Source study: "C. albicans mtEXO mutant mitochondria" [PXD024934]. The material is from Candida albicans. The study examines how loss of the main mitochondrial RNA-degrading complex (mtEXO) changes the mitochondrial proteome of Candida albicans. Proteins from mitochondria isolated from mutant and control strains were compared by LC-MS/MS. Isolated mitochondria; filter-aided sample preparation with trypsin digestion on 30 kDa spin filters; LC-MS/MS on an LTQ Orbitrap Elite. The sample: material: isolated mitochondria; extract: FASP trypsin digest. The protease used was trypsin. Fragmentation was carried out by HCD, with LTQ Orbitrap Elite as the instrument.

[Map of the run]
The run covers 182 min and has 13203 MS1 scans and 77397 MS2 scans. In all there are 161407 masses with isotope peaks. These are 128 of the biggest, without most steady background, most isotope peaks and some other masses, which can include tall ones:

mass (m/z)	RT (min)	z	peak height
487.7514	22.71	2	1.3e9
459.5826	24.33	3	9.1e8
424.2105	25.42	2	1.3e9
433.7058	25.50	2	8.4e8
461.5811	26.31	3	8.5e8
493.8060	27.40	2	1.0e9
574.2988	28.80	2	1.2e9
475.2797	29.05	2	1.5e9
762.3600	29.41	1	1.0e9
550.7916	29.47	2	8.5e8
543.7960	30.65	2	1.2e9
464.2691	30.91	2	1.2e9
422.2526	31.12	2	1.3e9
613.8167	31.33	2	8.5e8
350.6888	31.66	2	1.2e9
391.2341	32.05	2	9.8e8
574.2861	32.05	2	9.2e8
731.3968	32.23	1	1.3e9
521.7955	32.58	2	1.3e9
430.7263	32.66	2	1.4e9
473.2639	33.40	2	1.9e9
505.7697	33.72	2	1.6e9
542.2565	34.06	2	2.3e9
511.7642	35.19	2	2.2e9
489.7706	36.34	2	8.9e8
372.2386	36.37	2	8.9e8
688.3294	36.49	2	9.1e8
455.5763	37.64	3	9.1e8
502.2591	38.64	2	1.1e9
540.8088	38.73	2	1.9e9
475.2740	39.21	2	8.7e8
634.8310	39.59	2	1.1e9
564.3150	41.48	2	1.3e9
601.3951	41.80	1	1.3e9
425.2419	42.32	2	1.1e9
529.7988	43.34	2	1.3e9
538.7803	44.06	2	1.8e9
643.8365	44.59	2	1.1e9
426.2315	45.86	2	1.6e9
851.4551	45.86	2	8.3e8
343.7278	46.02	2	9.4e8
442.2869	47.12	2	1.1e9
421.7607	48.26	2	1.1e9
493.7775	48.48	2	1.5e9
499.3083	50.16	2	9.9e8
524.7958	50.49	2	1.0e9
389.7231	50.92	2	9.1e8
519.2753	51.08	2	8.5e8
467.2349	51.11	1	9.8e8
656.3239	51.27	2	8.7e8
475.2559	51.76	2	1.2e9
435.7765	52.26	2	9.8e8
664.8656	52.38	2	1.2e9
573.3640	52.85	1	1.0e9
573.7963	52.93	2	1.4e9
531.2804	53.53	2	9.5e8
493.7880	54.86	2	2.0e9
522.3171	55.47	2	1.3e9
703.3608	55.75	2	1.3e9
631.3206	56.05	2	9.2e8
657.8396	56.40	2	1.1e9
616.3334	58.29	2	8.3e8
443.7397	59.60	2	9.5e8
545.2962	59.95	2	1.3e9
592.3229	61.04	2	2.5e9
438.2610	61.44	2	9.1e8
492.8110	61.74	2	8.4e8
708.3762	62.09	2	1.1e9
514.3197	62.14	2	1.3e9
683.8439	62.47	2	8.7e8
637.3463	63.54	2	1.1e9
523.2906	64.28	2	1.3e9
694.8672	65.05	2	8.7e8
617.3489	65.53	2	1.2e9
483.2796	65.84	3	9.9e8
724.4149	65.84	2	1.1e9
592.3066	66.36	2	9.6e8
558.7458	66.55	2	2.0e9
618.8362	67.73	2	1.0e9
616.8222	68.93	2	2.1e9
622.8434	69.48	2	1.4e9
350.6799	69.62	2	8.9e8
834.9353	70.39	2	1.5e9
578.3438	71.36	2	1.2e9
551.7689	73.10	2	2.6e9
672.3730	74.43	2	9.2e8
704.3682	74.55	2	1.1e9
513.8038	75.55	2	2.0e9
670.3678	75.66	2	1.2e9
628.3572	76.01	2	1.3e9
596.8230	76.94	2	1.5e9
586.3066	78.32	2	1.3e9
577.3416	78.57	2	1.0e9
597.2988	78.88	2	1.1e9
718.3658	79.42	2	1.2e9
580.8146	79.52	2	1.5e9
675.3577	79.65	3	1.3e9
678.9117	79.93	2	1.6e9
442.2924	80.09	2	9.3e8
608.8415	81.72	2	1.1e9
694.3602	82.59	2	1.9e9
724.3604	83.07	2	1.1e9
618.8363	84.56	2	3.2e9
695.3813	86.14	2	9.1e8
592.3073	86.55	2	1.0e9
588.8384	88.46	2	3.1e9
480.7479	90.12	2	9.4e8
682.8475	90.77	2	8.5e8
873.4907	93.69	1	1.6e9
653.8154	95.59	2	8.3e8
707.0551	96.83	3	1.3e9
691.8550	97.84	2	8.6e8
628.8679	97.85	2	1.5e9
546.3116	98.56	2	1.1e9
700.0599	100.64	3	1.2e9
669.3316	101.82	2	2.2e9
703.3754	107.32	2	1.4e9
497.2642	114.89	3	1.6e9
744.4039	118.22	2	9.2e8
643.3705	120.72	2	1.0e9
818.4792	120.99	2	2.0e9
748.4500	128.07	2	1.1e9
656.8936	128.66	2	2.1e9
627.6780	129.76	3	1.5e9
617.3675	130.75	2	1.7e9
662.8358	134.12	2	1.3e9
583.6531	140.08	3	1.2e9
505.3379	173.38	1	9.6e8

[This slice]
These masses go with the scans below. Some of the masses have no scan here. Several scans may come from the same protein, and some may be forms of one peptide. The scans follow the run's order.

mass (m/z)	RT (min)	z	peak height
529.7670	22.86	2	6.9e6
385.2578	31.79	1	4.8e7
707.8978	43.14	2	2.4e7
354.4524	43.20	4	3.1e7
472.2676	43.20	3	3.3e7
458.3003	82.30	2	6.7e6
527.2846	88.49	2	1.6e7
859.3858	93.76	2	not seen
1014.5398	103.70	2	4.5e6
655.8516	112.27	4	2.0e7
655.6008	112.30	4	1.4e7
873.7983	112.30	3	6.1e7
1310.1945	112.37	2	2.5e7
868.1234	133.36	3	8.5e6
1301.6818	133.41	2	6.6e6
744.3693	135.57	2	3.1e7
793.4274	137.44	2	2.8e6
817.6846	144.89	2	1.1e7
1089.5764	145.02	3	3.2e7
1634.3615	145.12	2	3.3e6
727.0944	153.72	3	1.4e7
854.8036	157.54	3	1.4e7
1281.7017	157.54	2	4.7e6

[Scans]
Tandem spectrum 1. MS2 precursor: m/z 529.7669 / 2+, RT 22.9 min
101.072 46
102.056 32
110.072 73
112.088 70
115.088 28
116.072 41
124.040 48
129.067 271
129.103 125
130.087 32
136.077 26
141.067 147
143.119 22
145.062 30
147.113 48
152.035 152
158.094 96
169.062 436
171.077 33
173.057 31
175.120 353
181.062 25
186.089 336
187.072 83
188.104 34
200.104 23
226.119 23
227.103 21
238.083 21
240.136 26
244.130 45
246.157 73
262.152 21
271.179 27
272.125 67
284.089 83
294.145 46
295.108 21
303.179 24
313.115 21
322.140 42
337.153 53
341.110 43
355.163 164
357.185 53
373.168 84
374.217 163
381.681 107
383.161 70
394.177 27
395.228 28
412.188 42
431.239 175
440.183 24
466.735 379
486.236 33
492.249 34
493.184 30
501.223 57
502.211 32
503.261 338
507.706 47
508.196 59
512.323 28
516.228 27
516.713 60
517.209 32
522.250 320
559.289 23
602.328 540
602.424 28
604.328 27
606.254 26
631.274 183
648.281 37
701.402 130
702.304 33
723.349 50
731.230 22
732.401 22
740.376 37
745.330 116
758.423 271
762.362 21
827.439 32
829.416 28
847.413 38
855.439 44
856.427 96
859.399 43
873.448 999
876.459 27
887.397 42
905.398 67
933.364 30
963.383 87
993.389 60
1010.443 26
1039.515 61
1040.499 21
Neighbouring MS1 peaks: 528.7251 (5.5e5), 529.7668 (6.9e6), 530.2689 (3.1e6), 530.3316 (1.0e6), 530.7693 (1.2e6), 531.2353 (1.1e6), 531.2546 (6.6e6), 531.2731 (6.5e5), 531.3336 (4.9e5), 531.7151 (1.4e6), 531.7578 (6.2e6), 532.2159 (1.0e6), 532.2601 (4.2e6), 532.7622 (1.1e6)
Call: GQDGVVEQAR - very strong
From: Acetolactate synthase regulatory subunit (ILV6, A0A1D8PLB7)
Fragment annotation:
101.072	immonium Q
102.056	immonium E
112.088	immonium R-NH3
145.062	internal DG-CO
158.094	a2+
169.062	b2-NH3+
173.057	internal DG
175.120	y1+
186.089	b2+
200.104	internal QA
246.157	y2+
272.125	internal DGV
284.089	b3-NH3+
341.110	b4-NH3+
374.217	y3+
440.183	b5-NH3+
486.236	y4-NH3+
492.249	y9-H2O++
503.261	y4+
602.328	y5+
701.402	y6+
758.423	y7+
855.439	y8-H2O+
856.427	y8-NH3+
873.448	y8+

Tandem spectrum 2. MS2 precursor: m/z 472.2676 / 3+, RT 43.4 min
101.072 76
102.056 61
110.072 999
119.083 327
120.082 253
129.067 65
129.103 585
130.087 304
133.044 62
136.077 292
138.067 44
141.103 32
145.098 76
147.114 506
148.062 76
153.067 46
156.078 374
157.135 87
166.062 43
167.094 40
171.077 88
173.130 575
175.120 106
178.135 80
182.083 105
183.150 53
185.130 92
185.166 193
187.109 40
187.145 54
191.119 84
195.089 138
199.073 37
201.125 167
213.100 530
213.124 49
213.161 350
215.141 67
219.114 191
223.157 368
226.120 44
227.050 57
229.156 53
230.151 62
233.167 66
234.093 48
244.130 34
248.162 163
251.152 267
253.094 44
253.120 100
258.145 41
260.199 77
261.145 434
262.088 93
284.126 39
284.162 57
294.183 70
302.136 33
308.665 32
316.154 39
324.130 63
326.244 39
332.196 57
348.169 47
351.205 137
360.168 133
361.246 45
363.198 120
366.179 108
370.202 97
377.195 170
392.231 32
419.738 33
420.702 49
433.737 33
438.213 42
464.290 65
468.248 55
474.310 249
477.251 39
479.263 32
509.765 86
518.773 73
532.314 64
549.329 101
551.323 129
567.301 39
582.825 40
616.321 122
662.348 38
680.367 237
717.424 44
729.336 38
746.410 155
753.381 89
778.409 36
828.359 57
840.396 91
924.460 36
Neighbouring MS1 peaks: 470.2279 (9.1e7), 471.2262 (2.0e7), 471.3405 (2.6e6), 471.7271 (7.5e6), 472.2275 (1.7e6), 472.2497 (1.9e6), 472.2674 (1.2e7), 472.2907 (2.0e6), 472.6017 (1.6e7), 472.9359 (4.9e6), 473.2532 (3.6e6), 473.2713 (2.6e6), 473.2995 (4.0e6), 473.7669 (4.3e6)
Call: HIHLDHISTLTK - very strong
From: Acetolactate synthase regulatory subunit (ILV6, A0A1D8PLB7)
Fragment annotation:
110.072	immonium H
129.103	y1-H2O+
130.087	y1-NH3+
147.114	y1+
223.157	a2+
230.151	y2-H2O+
248.162	y2+
251.152	b2+
308.665	b5++
361.246	y3+
366.179	internal HLD
370.202	b3-H2O+
377.195	b6++
433.737	b7++
468.248	b8-H2O++
477.251	b8++
479.263	internal IHLD
518.773	b9-H2O++
549.329	y5+
582.825	y10++
616.321	b5+
753.381	b6+

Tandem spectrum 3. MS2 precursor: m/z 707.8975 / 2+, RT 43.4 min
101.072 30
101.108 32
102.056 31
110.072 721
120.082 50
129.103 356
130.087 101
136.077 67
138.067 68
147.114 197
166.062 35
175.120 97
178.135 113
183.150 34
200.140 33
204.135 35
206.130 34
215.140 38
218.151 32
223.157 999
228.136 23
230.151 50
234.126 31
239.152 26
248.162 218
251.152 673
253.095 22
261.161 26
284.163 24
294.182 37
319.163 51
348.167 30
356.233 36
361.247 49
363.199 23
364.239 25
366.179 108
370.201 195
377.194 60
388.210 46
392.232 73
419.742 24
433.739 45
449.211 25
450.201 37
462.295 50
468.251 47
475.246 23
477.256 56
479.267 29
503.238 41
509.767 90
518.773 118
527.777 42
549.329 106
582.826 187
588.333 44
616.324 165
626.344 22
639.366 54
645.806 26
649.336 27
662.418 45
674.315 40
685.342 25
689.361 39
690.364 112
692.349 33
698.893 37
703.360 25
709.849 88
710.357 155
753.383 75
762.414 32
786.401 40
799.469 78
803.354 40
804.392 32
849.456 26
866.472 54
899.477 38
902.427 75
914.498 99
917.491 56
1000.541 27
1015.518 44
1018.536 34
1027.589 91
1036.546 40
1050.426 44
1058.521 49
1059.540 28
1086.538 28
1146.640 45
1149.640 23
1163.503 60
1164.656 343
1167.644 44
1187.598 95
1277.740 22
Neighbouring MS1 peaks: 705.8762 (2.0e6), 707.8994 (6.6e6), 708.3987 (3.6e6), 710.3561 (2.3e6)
The same neutral mass as scan 2, at another charge and at about the same time. Shared peaks include scan 2's b6++, b7++, b8++, y1+, y2+, y3+, y5+ and y10++.
Call: HIHLDHISTLTK - very strong
From: Acetolactate synthase regulatory subunit (ILV6, A0A1D8PLB7)
Fragment annotation:
101.108	immonium K
110.072	immonium H
129.103	y1-H2O+
130.087	y1-NH3+
147.114	y1+
215.140	internal TL
223.157	a2+
230.151	y2-H2O+
248.162	y2+
251.152	b2+
253.095	internal DH
361.247	y3+
366.179	internal HLD
370.201	b3-H2O+
377.194	b6++
388.210	b3+
433.739	b7++
462.295	y4+
468.251	b8-H2O++
477.256	b8++
503.238	internal HLDH
518.773	b9-H2O++
527.777	b9++
549.329	y5+
582.826	y10++
588.333	a5+
616.324	b5+
639.366	y11++
662.418	y6+
698.893	prec-H2O++
753.383	b6+
799.469	y7+
866.472	b7+
914.498	y8+
1027.589	y9+
1036.546	b9-H2O+
1146.640	y10-H2O+
1149.640	b10-H2O+
1164.656	y10+
1167.644	b10+
1277.740	y11+
Probable co-eluting peptide: HLIDENDC[Carbamidomethyl]IER [z=2] - y1+ 175.120, b3+ 364.239, b4+ 479.267, y8+ 1050.426, y9+ 1163.503

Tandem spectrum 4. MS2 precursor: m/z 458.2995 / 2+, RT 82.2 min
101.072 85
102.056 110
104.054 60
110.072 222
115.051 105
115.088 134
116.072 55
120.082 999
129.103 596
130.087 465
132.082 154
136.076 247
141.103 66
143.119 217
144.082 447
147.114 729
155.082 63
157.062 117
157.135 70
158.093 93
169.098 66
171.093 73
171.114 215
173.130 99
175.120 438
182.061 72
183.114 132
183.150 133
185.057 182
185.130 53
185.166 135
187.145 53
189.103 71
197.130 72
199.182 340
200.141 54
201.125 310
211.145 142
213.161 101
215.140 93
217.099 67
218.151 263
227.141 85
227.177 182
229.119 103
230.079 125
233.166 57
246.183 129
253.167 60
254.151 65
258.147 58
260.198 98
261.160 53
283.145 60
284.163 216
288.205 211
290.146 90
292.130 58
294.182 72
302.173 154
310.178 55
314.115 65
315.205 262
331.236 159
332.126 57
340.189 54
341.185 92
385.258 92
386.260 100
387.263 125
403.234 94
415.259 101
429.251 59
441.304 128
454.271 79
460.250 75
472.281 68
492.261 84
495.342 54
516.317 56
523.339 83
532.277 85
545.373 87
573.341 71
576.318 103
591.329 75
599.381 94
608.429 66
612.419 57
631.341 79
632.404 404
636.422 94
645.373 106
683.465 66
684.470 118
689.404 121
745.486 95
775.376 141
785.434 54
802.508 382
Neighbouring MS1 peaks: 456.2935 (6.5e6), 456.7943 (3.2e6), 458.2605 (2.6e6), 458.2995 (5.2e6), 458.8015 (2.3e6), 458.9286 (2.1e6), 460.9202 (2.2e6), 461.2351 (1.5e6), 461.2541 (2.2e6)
Call: LGISTLIAK - very strong
From: Uncharacterized protein (CAALFM_C112830CA, A0A1D8PFH9)
Fragment annotation:
129.103	y1-H2O+
130.087	y1-NH3+
143.119	a2+
147.114	y1+
171.114	b2+
200.141	y2-H2O+
201.125	y2-NH3+
218.151	y2+
258.147	internal GIS
284.163	internal IST-H2O
302.173	internal IST
331.236	y3+
415.259	internal ISTL
454.271	b5-H2O+
472.281	b5+
545.373	y5+
632.404	y6+
745.486	y7+
802.508	y8+

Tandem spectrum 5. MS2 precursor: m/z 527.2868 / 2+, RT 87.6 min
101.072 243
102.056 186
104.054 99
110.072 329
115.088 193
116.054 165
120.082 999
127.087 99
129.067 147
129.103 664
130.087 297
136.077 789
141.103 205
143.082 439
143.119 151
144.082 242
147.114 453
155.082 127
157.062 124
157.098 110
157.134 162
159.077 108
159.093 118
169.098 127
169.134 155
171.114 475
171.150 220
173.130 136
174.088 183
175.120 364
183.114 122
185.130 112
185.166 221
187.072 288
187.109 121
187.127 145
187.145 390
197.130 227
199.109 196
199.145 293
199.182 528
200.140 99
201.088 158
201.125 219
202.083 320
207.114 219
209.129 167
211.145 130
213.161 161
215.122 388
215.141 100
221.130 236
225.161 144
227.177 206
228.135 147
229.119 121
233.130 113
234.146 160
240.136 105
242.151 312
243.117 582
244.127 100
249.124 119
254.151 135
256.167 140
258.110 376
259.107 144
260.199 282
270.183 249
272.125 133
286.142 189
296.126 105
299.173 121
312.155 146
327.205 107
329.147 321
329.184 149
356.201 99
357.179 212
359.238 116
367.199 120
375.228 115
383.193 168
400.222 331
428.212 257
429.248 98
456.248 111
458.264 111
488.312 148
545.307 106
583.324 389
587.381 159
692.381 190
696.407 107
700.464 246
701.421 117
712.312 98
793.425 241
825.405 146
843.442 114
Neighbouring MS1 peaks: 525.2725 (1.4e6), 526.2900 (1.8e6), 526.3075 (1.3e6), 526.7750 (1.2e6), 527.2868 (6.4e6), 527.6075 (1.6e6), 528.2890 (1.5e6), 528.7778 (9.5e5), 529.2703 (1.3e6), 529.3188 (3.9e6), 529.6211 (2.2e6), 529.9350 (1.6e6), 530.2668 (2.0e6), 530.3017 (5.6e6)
Call: SFPAYLIDK - very weak
From: Protein-lysine N-methyltransferase (CAALFM_CR09310WA, A0A1D8PTX3), if the peptide is right
Fragment annotation:
120.082	immonium F
129.103	y1-H2O+
130.087	y1-NH3+
136.077	immonium Y
147.114	y1+
207.114	a2+
244.127	y2-H2O+
375.228	y3+
488.312	y4+

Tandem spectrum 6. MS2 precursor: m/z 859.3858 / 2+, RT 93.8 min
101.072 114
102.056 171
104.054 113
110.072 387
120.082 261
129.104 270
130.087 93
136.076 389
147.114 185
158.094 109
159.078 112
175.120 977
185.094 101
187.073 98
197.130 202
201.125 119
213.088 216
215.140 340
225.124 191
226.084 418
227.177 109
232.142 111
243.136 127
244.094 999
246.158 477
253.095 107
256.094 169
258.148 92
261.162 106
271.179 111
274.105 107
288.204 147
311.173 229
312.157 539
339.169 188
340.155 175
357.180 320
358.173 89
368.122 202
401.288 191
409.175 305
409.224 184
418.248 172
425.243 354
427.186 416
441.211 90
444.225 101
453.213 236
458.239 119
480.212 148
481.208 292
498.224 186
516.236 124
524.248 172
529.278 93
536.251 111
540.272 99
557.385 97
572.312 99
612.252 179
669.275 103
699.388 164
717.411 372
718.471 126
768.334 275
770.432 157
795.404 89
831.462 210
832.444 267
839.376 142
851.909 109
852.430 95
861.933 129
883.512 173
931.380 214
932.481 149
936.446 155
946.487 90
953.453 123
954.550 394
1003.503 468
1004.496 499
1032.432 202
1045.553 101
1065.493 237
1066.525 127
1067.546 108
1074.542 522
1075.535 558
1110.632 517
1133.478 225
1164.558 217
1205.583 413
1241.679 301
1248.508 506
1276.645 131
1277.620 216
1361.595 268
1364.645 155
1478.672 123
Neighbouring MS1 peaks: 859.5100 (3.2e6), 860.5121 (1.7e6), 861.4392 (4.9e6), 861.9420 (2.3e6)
Call: ENIIDTTYEDDSFR - very strong
From: Hch1p (HCH1, A0A1D8PPR5)
Fragment annotation:
102.056	a1+
120.082	immonium F
136.076	immonium Y
158.094	y1-NH3+
175.120	y1+
226.084	b2-H2O+
244.094	b2+
339.169	b3-H2O+
340.155	b3-NH3+
357.180	b3+
409.224	y3+
524.248	y4+
931.380	y7+
1032.432	y8+
1133.478	y9+
1248.508	y10+
1361.595	y11+

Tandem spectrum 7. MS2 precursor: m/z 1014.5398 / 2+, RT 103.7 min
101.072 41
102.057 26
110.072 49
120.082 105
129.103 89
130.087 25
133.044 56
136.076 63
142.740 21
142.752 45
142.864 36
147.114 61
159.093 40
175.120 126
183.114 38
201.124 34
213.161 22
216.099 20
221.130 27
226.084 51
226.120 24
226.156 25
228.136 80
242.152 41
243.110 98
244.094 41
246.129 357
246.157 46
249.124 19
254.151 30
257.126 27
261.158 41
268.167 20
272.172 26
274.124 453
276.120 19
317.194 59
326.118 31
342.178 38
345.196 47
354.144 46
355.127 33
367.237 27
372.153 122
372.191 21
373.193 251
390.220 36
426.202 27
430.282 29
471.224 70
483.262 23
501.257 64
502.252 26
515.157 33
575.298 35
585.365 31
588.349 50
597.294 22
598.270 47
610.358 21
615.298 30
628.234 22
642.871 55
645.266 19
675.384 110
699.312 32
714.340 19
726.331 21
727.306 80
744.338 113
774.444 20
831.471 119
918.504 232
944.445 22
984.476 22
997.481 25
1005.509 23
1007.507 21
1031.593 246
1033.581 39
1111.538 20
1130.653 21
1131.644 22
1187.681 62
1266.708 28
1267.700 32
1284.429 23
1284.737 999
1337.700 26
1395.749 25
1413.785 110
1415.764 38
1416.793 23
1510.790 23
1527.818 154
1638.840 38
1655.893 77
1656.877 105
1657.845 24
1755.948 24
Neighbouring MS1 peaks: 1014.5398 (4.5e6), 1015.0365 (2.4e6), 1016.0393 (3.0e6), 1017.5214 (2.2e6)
Call: C[Carbamidomethyl]LVQNEPGVLSGVSGTLAAR - very strong
From: Acetolactate synthase regulatory subunit (ILV6, A0A1D8PLB7)
Fragment annotation:
101.072	immonium Q
102.057	immonium E
133.044	a1+
175.120	y1+
183.114	internal LS-H2O
201.124	internal LS
213.161	internal LV
216.099	internal NE-CO
226.084	internal NE-H2O
228.136	internal VQ
243.110	internal QN
244.094	internal NE
246.129	a2+
246.157	y2+
254.151	internal PGV
274.124	b2+
317.194	y3+
342.178	internal VQN
345.196	a3+
354.144	internal QNE-H2O
367.237	internal PGVL
372.153	internal QNE
373.193	b3+
430.282	y4+
471.224	internal VQNE
501.257	b4+
588.349	y6+
597.294	b5-H2O+
598.270	b5-NH3+
615.298	b5+
642.871	y14++
675.384	y7+
726.331	b6-H2O+
727.306	b6-NH3+
744.338	b6+
774.444	y8+
831.471	y9+
918.504	y10+
997.481	b9+
1031.593	y11+
1130.653	y12+
1187.681	y13+
1266.708	y14-H2O+
1267.700	y14-NH3+
1284.737	y14+
1395.749	y15-H2O+
1413.785	y15+
1510.790	y16-NH3+
1527.818	y16+
1638.840	y17-NH3+
1655.893	y17+

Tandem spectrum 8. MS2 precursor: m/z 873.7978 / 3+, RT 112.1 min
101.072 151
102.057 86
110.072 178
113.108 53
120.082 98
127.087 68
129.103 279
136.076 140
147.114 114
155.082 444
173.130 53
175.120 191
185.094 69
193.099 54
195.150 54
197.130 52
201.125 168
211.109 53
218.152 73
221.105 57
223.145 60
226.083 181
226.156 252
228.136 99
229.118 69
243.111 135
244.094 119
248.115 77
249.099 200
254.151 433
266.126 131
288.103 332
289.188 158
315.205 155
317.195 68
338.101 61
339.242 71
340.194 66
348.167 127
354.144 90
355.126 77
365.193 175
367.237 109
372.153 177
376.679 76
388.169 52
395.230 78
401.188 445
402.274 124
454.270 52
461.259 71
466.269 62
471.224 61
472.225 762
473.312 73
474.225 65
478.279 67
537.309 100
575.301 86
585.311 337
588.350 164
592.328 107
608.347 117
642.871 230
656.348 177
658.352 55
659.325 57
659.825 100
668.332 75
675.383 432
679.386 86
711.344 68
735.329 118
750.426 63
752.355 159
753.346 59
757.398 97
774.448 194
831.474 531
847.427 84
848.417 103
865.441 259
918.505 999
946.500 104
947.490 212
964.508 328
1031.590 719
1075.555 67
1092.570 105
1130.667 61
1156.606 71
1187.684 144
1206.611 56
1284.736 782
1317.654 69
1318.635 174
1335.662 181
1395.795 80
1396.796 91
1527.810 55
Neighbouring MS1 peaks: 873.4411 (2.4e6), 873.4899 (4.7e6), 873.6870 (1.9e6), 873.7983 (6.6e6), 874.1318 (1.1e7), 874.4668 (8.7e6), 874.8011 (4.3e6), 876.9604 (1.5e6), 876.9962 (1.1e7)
Relative to scan 7, this peptide measures about 591.31 Da heavier. Recurring here: scan 7's y9+, y10+, y11+, y12+, y13+, y14+, y14++ and y16+. Shifted by that mass: scan 7's b2+ to 865.441 (b7+ here), b3+ to 964.508 (b8+ here), b4+ to 1092.570 (b9+ here), b5+ to 1206.611 (b10+ here), b6+ to 1335.662 (b11+ here).
Call: QHVLNC[Carbamidomethyl]LVQNEPGVLSGVSGTLAAR - very strong
From: Acetolactate synthase regulatory subunit (ILV6, A0A1D8PLB7)
Fragment annotation:
101.072	a1+
102.057	immonium E
110.072	immonium H
127.087	internal PG-CO
155.082	internal PG
173.130	internal LS-CO
175.120	y1+
201.125	internal LS
226.083	internal NE-H2O
228.136	internal LN
243.111	internal QN
244.094	internal NE
248.115	b2-H2O+
249.099	b2-NH3+
254.151	internal PGV
266.126	b2+
317.195	y3+
348.167	b3-NH3+
354.144	internal QNE-H2O
365.193	b3+
367.237	internal PGVL
372.153	internal QNE
376.679	b6++
388.169	internal LNC[Carbamidomethyl]
454.270	internal PGVLS
461.259	b4-NH3+
471.224	internal VQNE
478.279	b4+
575.301	b5-NH3+
588.350	y6+
592.328	b5+
642.871	y14++
658.352	y7-NH3+
659.325	b11-H2O++
668.332	b11++
675.383	y7+
735.329	b6-NH3+
752.355	b6+
774.448	y8+
831.474	y9+
847.427	b7-H2O+
848.417	b7-NH3+
865.441	b7+
918.505	y10+
946.500	b8-H2O+
947.490	b8-NH3+
964.508	b8+
1031.590	y11+
1092.570	b9+
1130.667	y12+
1187.684	y13+
1206.611	b10+
1284.736	y14+
1317.654	b11-H2O+
1318.635	b11-NH3+
1335.662	b11+
1527.810	y16+

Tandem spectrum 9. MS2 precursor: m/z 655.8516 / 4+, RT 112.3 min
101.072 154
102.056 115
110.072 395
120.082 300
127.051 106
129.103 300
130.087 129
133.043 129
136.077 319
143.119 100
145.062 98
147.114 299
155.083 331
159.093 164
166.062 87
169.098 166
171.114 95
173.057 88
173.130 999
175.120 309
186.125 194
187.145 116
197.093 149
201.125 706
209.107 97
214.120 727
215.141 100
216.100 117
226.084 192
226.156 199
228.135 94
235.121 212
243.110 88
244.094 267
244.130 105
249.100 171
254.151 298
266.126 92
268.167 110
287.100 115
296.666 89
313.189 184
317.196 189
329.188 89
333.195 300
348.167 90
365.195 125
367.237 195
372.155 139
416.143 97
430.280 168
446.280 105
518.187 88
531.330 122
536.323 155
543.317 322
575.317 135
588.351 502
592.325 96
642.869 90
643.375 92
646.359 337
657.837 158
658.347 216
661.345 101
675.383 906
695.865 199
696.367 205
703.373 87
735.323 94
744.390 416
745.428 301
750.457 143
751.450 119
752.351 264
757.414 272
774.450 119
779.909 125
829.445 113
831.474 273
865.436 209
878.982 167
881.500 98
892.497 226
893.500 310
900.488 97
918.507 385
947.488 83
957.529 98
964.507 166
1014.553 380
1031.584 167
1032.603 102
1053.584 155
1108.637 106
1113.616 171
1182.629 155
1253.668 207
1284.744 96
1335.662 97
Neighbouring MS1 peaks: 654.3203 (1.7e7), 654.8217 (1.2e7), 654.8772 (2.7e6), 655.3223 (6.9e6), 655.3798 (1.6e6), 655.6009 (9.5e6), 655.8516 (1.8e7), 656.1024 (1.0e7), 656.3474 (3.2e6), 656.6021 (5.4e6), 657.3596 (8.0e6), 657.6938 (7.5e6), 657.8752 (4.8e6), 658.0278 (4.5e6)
Call: QHVLNC[Carbamidomethyl]LVQNEPGVLSGVSGTLAAR picked at isotope +1 - very strong
From: Acetolactate synthase regulatory subunit (ILV6, A0A1D8PLB7)
Fragment annotation:
101.072	a1+
102.056	immonium E
110.072	immonium H
133.043	immonium C(cam)
175.120	y1+
244.130	internal SGV
249.100	b2-NH3+
254.151	internal PGV
266.126	b2+
296.666	b5++
317.196	y3+
329.188	y7-H2O++
348.167	b3-NH3+
365.195	b3+
367.237	internal PGVL
372.155	internal QNE
430.280	y4+
531.330	y5+
588.351	y6+
592.325	b5+
642.869	y14++
643.375	y14++ iso1
658.347	y7-NH3+
675.383	y7+
735.323	b6-NH3+
752.351	b6+
757.414	y8-NH3+
774.450	y8+
831.474	y9+
865.436	b7+
900.488	y10-H2O+
918.507	y10+
947.488	b8-NH3+
964.507	b8+
1014.553	y11-NH3+
1031.584	y11+
1284.744	y14+
1335.662	b11+

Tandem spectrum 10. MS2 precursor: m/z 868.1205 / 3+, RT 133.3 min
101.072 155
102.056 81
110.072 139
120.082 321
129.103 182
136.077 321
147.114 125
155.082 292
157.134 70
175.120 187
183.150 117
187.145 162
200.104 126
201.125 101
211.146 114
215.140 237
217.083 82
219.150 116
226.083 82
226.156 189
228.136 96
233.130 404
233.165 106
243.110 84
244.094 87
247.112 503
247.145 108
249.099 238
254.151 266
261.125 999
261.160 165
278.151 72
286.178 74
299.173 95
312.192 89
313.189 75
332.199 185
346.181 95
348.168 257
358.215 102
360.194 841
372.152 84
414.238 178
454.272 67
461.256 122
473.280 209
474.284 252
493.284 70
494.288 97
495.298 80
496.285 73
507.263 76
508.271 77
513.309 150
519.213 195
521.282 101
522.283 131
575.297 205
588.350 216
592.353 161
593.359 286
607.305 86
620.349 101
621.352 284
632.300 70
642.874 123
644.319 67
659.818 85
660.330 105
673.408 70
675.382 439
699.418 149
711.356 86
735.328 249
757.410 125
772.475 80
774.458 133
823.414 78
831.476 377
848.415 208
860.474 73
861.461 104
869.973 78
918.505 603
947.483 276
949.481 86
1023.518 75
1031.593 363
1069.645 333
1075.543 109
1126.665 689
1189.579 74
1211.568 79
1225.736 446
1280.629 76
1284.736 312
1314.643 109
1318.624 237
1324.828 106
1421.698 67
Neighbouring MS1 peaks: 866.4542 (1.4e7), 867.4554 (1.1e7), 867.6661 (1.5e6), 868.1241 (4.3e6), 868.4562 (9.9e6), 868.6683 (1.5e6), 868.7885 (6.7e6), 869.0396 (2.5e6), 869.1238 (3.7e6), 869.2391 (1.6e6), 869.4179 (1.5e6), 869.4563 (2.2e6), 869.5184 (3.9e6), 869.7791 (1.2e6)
Against scan 8, this peptide measures about 17.03 Da lighter. The peaks in common include scan 8's y6+, y7+, y8+, y9+, y10+, y11+, y14+ and y14++. Moved by the same mass: scan 8's b2+ to 249.099, b3+ to 348.168, b4+ to 461.256, b5+ to 575.297, b6+ to 735.328.
Call: [Gln->pyro-Glu]-QHVLNC[Carbamidomethyl]LVQNEPGVLSGVSGTLAAR - very strong
From: Acetolactate synthase regulatory subunit (ILV6, A0A1D8PLB7)
Fragment annotation:
101.072	immonium Q
102.056	immonium E
110.072	immonium H
175.120	y1+
249.099	b2+
254.151	internal PGV
286.178	internal TLA
348.168	b3+
372.152	internal QNE
454.272	internal PGVLS
461.256	b4+
575.297	b5+
588.350	y6+
642.874	y14++
659.818	b11++
675.382	y7+
735.328	b6+
774.458	y8+
831.476	y9+
848.415	b7+
918.505	y10+
947.483	b8+
1031.593	y11+
1075.543	b9+
1189.579	b10+
1284.736	y14+
1318.624	b11+

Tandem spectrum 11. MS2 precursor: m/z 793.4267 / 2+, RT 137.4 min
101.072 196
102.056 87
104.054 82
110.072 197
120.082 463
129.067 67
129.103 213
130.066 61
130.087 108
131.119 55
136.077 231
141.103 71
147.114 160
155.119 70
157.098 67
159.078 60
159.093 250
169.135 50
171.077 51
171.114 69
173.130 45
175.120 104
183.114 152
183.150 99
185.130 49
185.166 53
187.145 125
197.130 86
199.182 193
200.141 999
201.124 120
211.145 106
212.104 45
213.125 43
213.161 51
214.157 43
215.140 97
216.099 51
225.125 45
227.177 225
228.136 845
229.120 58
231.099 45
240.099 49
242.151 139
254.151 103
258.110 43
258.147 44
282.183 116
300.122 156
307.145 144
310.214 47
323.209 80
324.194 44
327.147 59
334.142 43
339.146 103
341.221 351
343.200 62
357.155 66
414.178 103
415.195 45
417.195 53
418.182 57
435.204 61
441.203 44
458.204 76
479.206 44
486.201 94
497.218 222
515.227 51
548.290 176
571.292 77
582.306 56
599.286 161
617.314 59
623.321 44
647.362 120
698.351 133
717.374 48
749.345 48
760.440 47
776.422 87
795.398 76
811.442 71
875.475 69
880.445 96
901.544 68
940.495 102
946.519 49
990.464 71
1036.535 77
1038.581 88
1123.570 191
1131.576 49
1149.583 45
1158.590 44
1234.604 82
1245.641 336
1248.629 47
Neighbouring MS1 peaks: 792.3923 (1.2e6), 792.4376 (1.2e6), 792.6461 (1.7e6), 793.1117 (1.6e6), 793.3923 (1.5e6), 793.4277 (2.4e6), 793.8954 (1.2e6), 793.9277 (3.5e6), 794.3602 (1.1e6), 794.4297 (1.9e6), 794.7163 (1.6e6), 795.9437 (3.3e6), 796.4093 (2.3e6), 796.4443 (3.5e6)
Call: NLIPSDWLVLQC[Carbamidomethyl]K - very strong
From: Uncharacterized protein (CAALFM_C112830CA, A0A1D8PFH9)
Fragment annotation:
101.072	immonium Q
129.103	y1-H2O+
130.087	y1-NH3+
147.114	y1+
159.093	immonium W
200.141	a2+
228.136	b2+
300.122	internal PSD
307.145	y2+
323.209	b3-H2O+
324.194	b3-NH3+
341.221	b3+
417.195	y3-H2O+
418.182	y3-NH3+
435.204	y3+
486.201	internal PSDW
548.290	y4+
599.286	internal PSDWL
623.321	y10++
647.362	y5+
698.351	internal PSDWLV
760.440	y6+
946.519	y7+
1038.581	b9+
1245.641	y10+

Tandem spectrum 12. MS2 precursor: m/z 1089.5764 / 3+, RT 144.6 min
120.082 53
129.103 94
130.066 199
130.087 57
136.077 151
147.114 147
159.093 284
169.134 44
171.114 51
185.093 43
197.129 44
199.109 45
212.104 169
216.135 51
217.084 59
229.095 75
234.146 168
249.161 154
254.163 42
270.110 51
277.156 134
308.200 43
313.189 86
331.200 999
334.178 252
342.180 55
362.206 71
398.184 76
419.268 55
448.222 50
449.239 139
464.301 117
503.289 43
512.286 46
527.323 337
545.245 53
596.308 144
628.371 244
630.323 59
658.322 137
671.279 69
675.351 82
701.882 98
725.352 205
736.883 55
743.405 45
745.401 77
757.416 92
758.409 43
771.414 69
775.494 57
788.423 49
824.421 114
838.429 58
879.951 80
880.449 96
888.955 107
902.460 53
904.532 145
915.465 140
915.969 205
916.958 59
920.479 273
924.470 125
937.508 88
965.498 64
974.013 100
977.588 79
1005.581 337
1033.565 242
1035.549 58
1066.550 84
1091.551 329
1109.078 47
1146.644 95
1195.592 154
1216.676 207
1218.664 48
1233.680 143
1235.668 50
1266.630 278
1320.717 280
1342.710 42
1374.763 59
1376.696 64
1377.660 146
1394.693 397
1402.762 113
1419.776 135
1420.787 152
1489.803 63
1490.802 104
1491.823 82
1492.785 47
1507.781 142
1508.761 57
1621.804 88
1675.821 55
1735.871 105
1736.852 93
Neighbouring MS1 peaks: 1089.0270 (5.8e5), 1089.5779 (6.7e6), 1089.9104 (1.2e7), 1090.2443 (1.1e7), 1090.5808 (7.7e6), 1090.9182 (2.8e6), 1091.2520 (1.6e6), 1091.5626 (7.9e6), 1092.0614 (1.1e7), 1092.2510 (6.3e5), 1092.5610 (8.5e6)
Call: RPPLPTLETPNWSADTAVSSILYETPVPSK - very strong
From: Acetolactate synthase regulatory subunit (ILV6, A0A1D8PLB7)
Fragment annotation:
129.103	y1-H2O+
130.087	y1-NH3+
136.077	immonium Y
147.114	y1+
159.093	immonium W
169.134	internal PV-CO
171.114	internal AV
185.093	internal PS
197.129	internal PV
199.109	internal PT
212.104	internal PN
216.135	y2-H2O+
217.084	internal DT
234.146	y2+
249.161	internal LY-CO
254.163	b2+
277.156	internal LY
308.200	internal PPL
313.189	y3-H2O+
331.200	y3+
398.184	internal PNW
464.301	b4+
503.289	b9++
527.323	y5+
628.371	y6+
671.279	internal PNWSAD
701.882	b12++
736.883	b13-NH3++
745.401	b13++
757.416	y7+
775.494	b7+
838.429	b15++
879.951	b16-H2O++
880.449	b16-NH3++
888.955	b16++
902.460	y8-H2O+
904.532	b8+
915.465	b17-H2O++
915.969	b17-NH3++
920.479	y8+
924.470	b17++
965.498	b18-NH3++
974.013	b18++
977.588	a9+
1005.581	b9+
1033.565	y9+
1109.078	b21-NH3++
1146.644	y10+
1216.676	b11+
1233.680	y11+
1320.717	y12+
1374.763	a12+
1402.762	b12+
1419.776	y13+
1420.787	y13+ iso1
1489.803	b13+
1490.802	b13+ iso1

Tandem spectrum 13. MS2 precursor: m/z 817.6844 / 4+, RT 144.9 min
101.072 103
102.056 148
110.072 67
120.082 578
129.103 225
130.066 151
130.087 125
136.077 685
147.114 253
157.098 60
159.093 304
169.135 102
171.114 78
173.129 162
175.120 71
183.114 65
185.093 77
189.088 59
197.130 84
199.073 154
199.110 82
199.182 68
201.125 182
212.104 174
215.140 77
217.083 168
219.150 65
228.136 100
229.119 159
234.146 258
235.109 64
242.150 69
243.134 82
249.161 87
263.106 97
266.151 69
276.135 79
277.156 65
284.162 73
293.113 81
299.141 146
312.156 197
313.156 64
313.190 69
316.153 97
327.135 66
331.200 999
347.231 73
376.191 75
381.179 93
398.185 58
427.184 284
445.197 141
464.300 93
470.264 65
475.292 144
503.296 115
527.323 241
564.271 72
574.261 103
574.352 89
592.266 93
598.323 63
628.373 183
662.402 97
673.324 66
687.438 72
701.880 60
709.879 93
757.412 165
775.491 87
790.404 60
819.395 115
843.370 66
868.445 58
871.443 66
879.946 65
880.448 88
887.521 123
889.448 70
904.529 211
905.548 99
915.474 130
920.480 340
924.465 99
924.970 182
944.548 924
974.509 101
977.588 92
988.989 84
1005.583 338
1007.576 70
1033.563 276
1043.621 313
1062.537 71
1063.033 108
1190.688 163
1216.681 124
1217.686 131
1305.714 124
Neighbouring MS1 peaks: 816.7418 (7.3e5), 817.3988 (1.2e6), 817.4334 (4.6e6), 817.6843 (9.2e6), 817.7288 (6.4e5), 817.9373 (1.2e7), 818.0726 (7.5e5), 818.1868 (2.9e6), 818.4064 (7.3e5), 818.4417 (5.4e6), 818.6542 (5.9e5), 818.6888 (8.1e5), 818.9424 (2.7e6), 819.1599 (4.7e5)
Call: RPPLPTLETPNWSADTAVSSILYETPVPSK picked at isotope +1 - very strong
From: Acetolactate synthase regulatory subunit (ILV6, A0A1D8PLB7)
Fragment annotation:
102.056	immonium E
129.103	y1-H2O+
130.087	y1-NH3+
136.077	immonium Y
147.114	y1+
157.098	y3-H2O++
159.093	immonium W
234.146	y2+
266.151	internal VPS-H2O
284.162	internal VPS
313.190	y3-H2O+
331.200	y3+
398.185	internal PNW
464.300	b4+
503.296	b9++
527.323	y5+
628.373	y6+
662.402	b6+
701.880	b12++
757.412	y7+
775.491	b7+
879.946	b16-H2O++
880.448	b16-NH3++
904.529	b8+
915.474	b17-H2O++
920.480	y8+
924.465	b17++
924.970	b17++ iso1
977.588	a9+
1005.583	b9+
1033.563	y9+
1216.681	b11+
1217.686	b11+ iso1

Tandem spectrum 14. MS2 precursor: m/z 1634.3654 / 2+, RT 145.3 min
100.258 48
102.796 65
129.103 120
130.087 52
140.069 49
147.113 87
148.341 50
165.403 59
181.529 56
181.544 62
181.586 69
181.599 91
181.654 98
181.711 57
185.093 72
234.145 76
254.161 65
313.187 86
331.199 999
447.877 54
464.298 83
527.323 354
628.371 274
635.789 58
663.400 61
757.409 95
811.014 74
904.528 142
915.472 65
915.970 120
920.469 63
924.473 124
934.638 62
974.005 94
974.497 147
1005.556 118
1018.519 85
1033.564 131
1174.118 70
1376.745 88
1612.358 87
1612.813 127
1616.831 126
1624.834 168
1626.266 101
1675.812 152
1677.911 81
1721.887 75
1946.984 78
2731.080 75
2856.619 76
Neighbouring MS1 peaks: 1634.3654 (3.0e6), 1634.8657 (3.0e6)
Call: RPPLPTLETPNWSADTAVSSILYETPVPSK picked at isotope +1 - very strong
From: Acetolactate synthase regulatory subunit (ILV6, A0A1D8PLB7)
Fragment annotation:
129.103	y1-H2O+
130.087	y1-NH3+
147.113	y1+
185.093	internal PS
234.145	y2+
254.161	b2+
313.187	y3-H2O+
331.199	y3+
464.298	b4+
527.323	y5+
628.371	y6+
757.409	y7+
904.528	b8+
915.472	b17-H2O++
915.970	b17-NH3++
920.469	y8+
924.473	b17++
974.005	b18++
1005.556	b9+
1033.564	y9+
1174.118	b22++
1624.834	prec-H2O++
1675.812	b15+
1946.984	b18+

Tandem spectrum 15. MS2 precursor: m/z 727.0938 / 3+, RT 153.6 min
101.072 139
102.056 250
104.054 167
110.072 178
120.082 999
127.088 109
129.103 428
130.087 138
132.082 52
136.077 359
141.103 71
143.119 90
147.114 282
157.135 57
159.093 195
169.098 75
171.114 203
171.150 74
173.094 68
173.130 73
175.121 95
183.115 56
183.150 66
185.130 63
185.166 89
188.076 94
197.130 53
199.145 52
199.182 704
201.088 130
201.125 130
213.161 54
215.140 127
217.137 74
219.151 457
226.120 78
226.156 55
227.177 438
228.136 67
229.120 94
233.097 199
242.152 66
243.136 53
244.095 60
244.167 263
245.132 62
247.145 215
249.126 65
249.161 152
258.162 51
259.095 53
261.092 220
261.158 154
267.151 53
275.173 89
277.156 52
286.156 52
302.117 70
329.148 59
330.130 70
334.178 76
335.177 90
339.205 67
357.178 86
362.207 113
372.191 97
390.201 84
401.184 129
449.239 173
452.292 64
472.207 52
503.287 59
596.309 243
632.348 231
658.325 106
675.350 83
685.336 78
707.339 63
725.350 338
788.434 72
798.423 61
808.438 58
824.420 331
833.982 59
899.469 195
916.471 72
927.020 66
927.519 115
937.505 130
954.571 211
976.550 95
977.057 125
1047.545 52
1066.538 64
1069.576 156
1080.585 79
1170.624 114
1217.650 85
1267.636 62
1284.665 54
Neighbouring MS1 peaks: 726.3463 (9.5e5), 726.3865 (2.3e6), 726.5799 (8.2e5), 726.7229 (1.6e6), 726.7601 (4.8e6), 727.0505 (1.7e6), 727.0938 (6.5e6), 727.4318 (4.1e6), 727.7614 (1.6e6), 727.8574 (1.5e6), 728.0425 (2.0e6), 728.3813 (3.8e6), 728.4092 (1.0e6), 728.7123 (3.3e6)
Call: IIVWDLNELKPIQLIENK picked at isotope +1 - strong
From: Uncharacterized protein (CAALFM_C112830CA, A0A1D8PFH9)
Fragment annotation:
101.072	immonium Q
102.056	immonium E
129.103	y1-H2O+
130.087	y1-NH3+
147.114	y1+
159.093	immonium W
199.182	a2+
227.177	b2+
261.158	y2+
372.191	y3-H2O+
390.201	y3+
503.287	y4+
833.982	y14++
927.020	y15++
927.519	y15++ iso1
954.571	y8+
976.550	y16++
977.057	y16++ iso1

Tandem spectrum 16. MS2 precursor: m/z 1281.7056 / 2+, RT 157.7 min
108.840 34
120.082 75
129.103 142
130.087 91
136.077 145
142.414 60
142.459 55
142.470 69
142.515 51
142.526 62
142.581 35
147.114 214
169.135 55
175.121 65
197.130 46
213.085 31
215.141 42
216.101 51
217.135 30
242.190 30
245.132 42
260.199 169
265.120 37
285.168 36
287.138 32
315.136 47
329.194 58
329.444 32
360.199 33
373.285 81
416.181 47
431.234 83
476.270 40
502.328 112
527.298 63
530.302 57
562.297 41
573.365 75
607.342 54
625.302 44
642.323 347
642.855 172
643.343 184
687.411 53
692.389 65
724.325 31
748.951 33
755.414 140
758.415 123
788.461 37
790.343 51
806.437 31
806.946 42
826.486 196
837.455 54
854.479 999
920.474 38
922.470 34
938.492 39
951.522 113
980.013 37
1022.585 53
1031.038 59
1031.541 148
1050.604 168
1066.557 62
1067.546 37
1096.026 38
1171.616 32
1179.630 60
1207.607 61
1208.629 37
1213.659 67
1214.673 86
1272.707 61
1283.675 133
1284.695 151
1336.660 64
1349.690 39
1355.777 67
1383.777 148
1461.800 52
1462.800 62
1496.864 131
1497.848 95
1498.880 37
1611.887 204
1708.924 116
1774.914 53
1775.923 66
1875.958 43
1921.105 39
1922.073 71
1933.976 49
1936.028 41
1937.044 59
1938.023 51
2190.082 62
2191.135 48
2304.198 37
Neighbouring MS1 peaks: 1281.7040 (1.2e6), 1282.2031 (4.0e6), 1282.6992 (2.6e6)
Call: RQIEDLVPVYAVLDYTNAEIIK - very strong
From: Acetolactate synthase regulatory subunit (ILV6, A0A1D8PLB7)
Fragment annotation:
129.103	y1-H2O+
130.087	y1-NH3+
136.077	immonium Y
147.114	y1+
169.135	internal VP-CO
197.130	internal VP
216.101	internal TN
242.190	y2-H2O+
260.199	y2+
265.120	internal YT
285.168	b2+
287.138	internal TNA
373.285	y3+
416.181	internal TNAE
431.234	internal PVYA
502.328	y4+
527.298	b4+
530.302	internal PVYAV
573.365	y5+
625.302	b5-NH3+
642.323	b5+
642.855	b11++
687.411	y6+
692.389	b12++
755.414	b6+
788.461	y7+
806.437	b14++
806.946	b14++ iso1
826.486	a7+
837.455	b7-NH3+
854.479	b7+
938.492	b16++
951.522	b8+
1031.038	b18++
1050.604	b9+
1066.557	y9+
1179.630	y10+
1208.629	b21++
1213.659	b10+
1272.707	prec-H2O++
1284.695	b11+
1355.777	a12+
1383.777	b12+
1496.864	b13+
1611.887	b14+
1708.924	y15+
1774.914	b15+
1775.923	b15+ iso1
1875.958	b16+
1921.105	y17+
2190.082	b19+

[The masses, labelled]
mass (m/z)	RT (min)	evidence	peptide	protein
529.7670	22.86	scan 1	GQDGVVEQAR	ILV6
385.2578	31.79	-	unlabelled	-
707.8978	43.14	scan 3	HIHLDHISTLTK	ILV6
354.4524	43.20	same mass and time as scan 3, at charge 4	HIHLDHISTLTK	ILV6
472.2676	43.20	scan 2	HIHLDHISTLTK	ILV6
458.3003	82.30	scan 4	LGISTLIAK	Uncharacterized protein (A0A1D8PFH9)
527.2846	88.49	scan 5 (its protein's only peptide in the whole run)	SFPAYLIDK (only a guess)	Protein-lysine N-methyltransferase (A0A1D8PTX3), if the peptide is right (rests on one peptide)
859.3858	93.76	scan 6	ENIIDTTYEDDSFR	HCH1
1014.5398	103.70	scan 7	C[Carbamidomethyl]LVQNEPGVLSGVSGTLAAR	ILV6
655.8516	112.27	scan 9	QHVLNC[Carbamidomethyl]LVQNEPGVLSGVSGTLAAR picked at isotope +1	ILV6
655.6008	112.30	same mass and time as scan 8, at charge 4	QHVLNC[Carbamidomethyl]LVQNEPGVLSGVSGTLAAR	ILV6
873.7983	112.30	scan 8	QHVLNC[Carbamidomethyl]LVQNEPGVLSGVSGTLAAR	ILV6
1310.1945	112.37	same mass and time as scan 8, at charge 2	QHVLNC[Carbamidomethyl]LVQNEPGVLSGVSGTLAAR	ILV6
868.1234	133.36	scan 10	[Gln->pyro-Glu]-QHVLNC[Carbamidomethyl]LVQNEPGVLSGVSGTLAAR	ILV6
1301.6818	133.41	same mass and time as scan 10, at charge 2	[Gln->pyro-Glu]-QHVLNC[Carbamidomethyl]LVQNEPGVLSGVSGTLAAR	ILV6
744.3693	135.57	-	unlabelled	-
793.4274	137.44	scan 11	NLIPSDWLVLQC[Carbamidomethyl]K	Uncharacterized protein (A0A1D8PFH9)
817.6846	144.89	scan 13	RPPLPTLETPNWSADTAVSSILYETPVPSK picked at isotope +1	ILV6
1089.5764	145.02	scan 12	RPPLPTLETPNWSADTAVSSILYETPVPSK	ILV6
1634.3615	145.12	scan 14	RPPLPTLETPNWSADTAVSSILYETPVPSK picked at isotope +1	ILV6
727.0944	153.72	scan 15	IIVWDLNELKPIQLIENK picked at isotope +1	Uncharacterized protein (A0A1D8PFH9)
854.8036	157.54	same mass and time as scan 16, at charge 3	RQIEDLVPVYAVLDYTNAEIIK	ILV6
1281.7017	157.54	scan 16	RQIEDLVPVYAVLDYTNAEIIK	ILV6

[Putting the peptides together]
- Scans 1, 2, 3, 7, 8, 9, 10, 12, 13, 14 and 16: 6 peptides of Acetolactate synthase regulatory subunit (ILV6, A0A1D8PLB7). These scans cover residues 40-69, 74-98, 124-155 and 213-224 of its 302 residues.
- Scans 4, 11 and 15: 3 peptides of Uncharacterized protein (CAALFM_C112830CA, A0A1D8PFH9). These scans cover residues 232-249, 400-408 and 1162-1174 of its 1208 residues.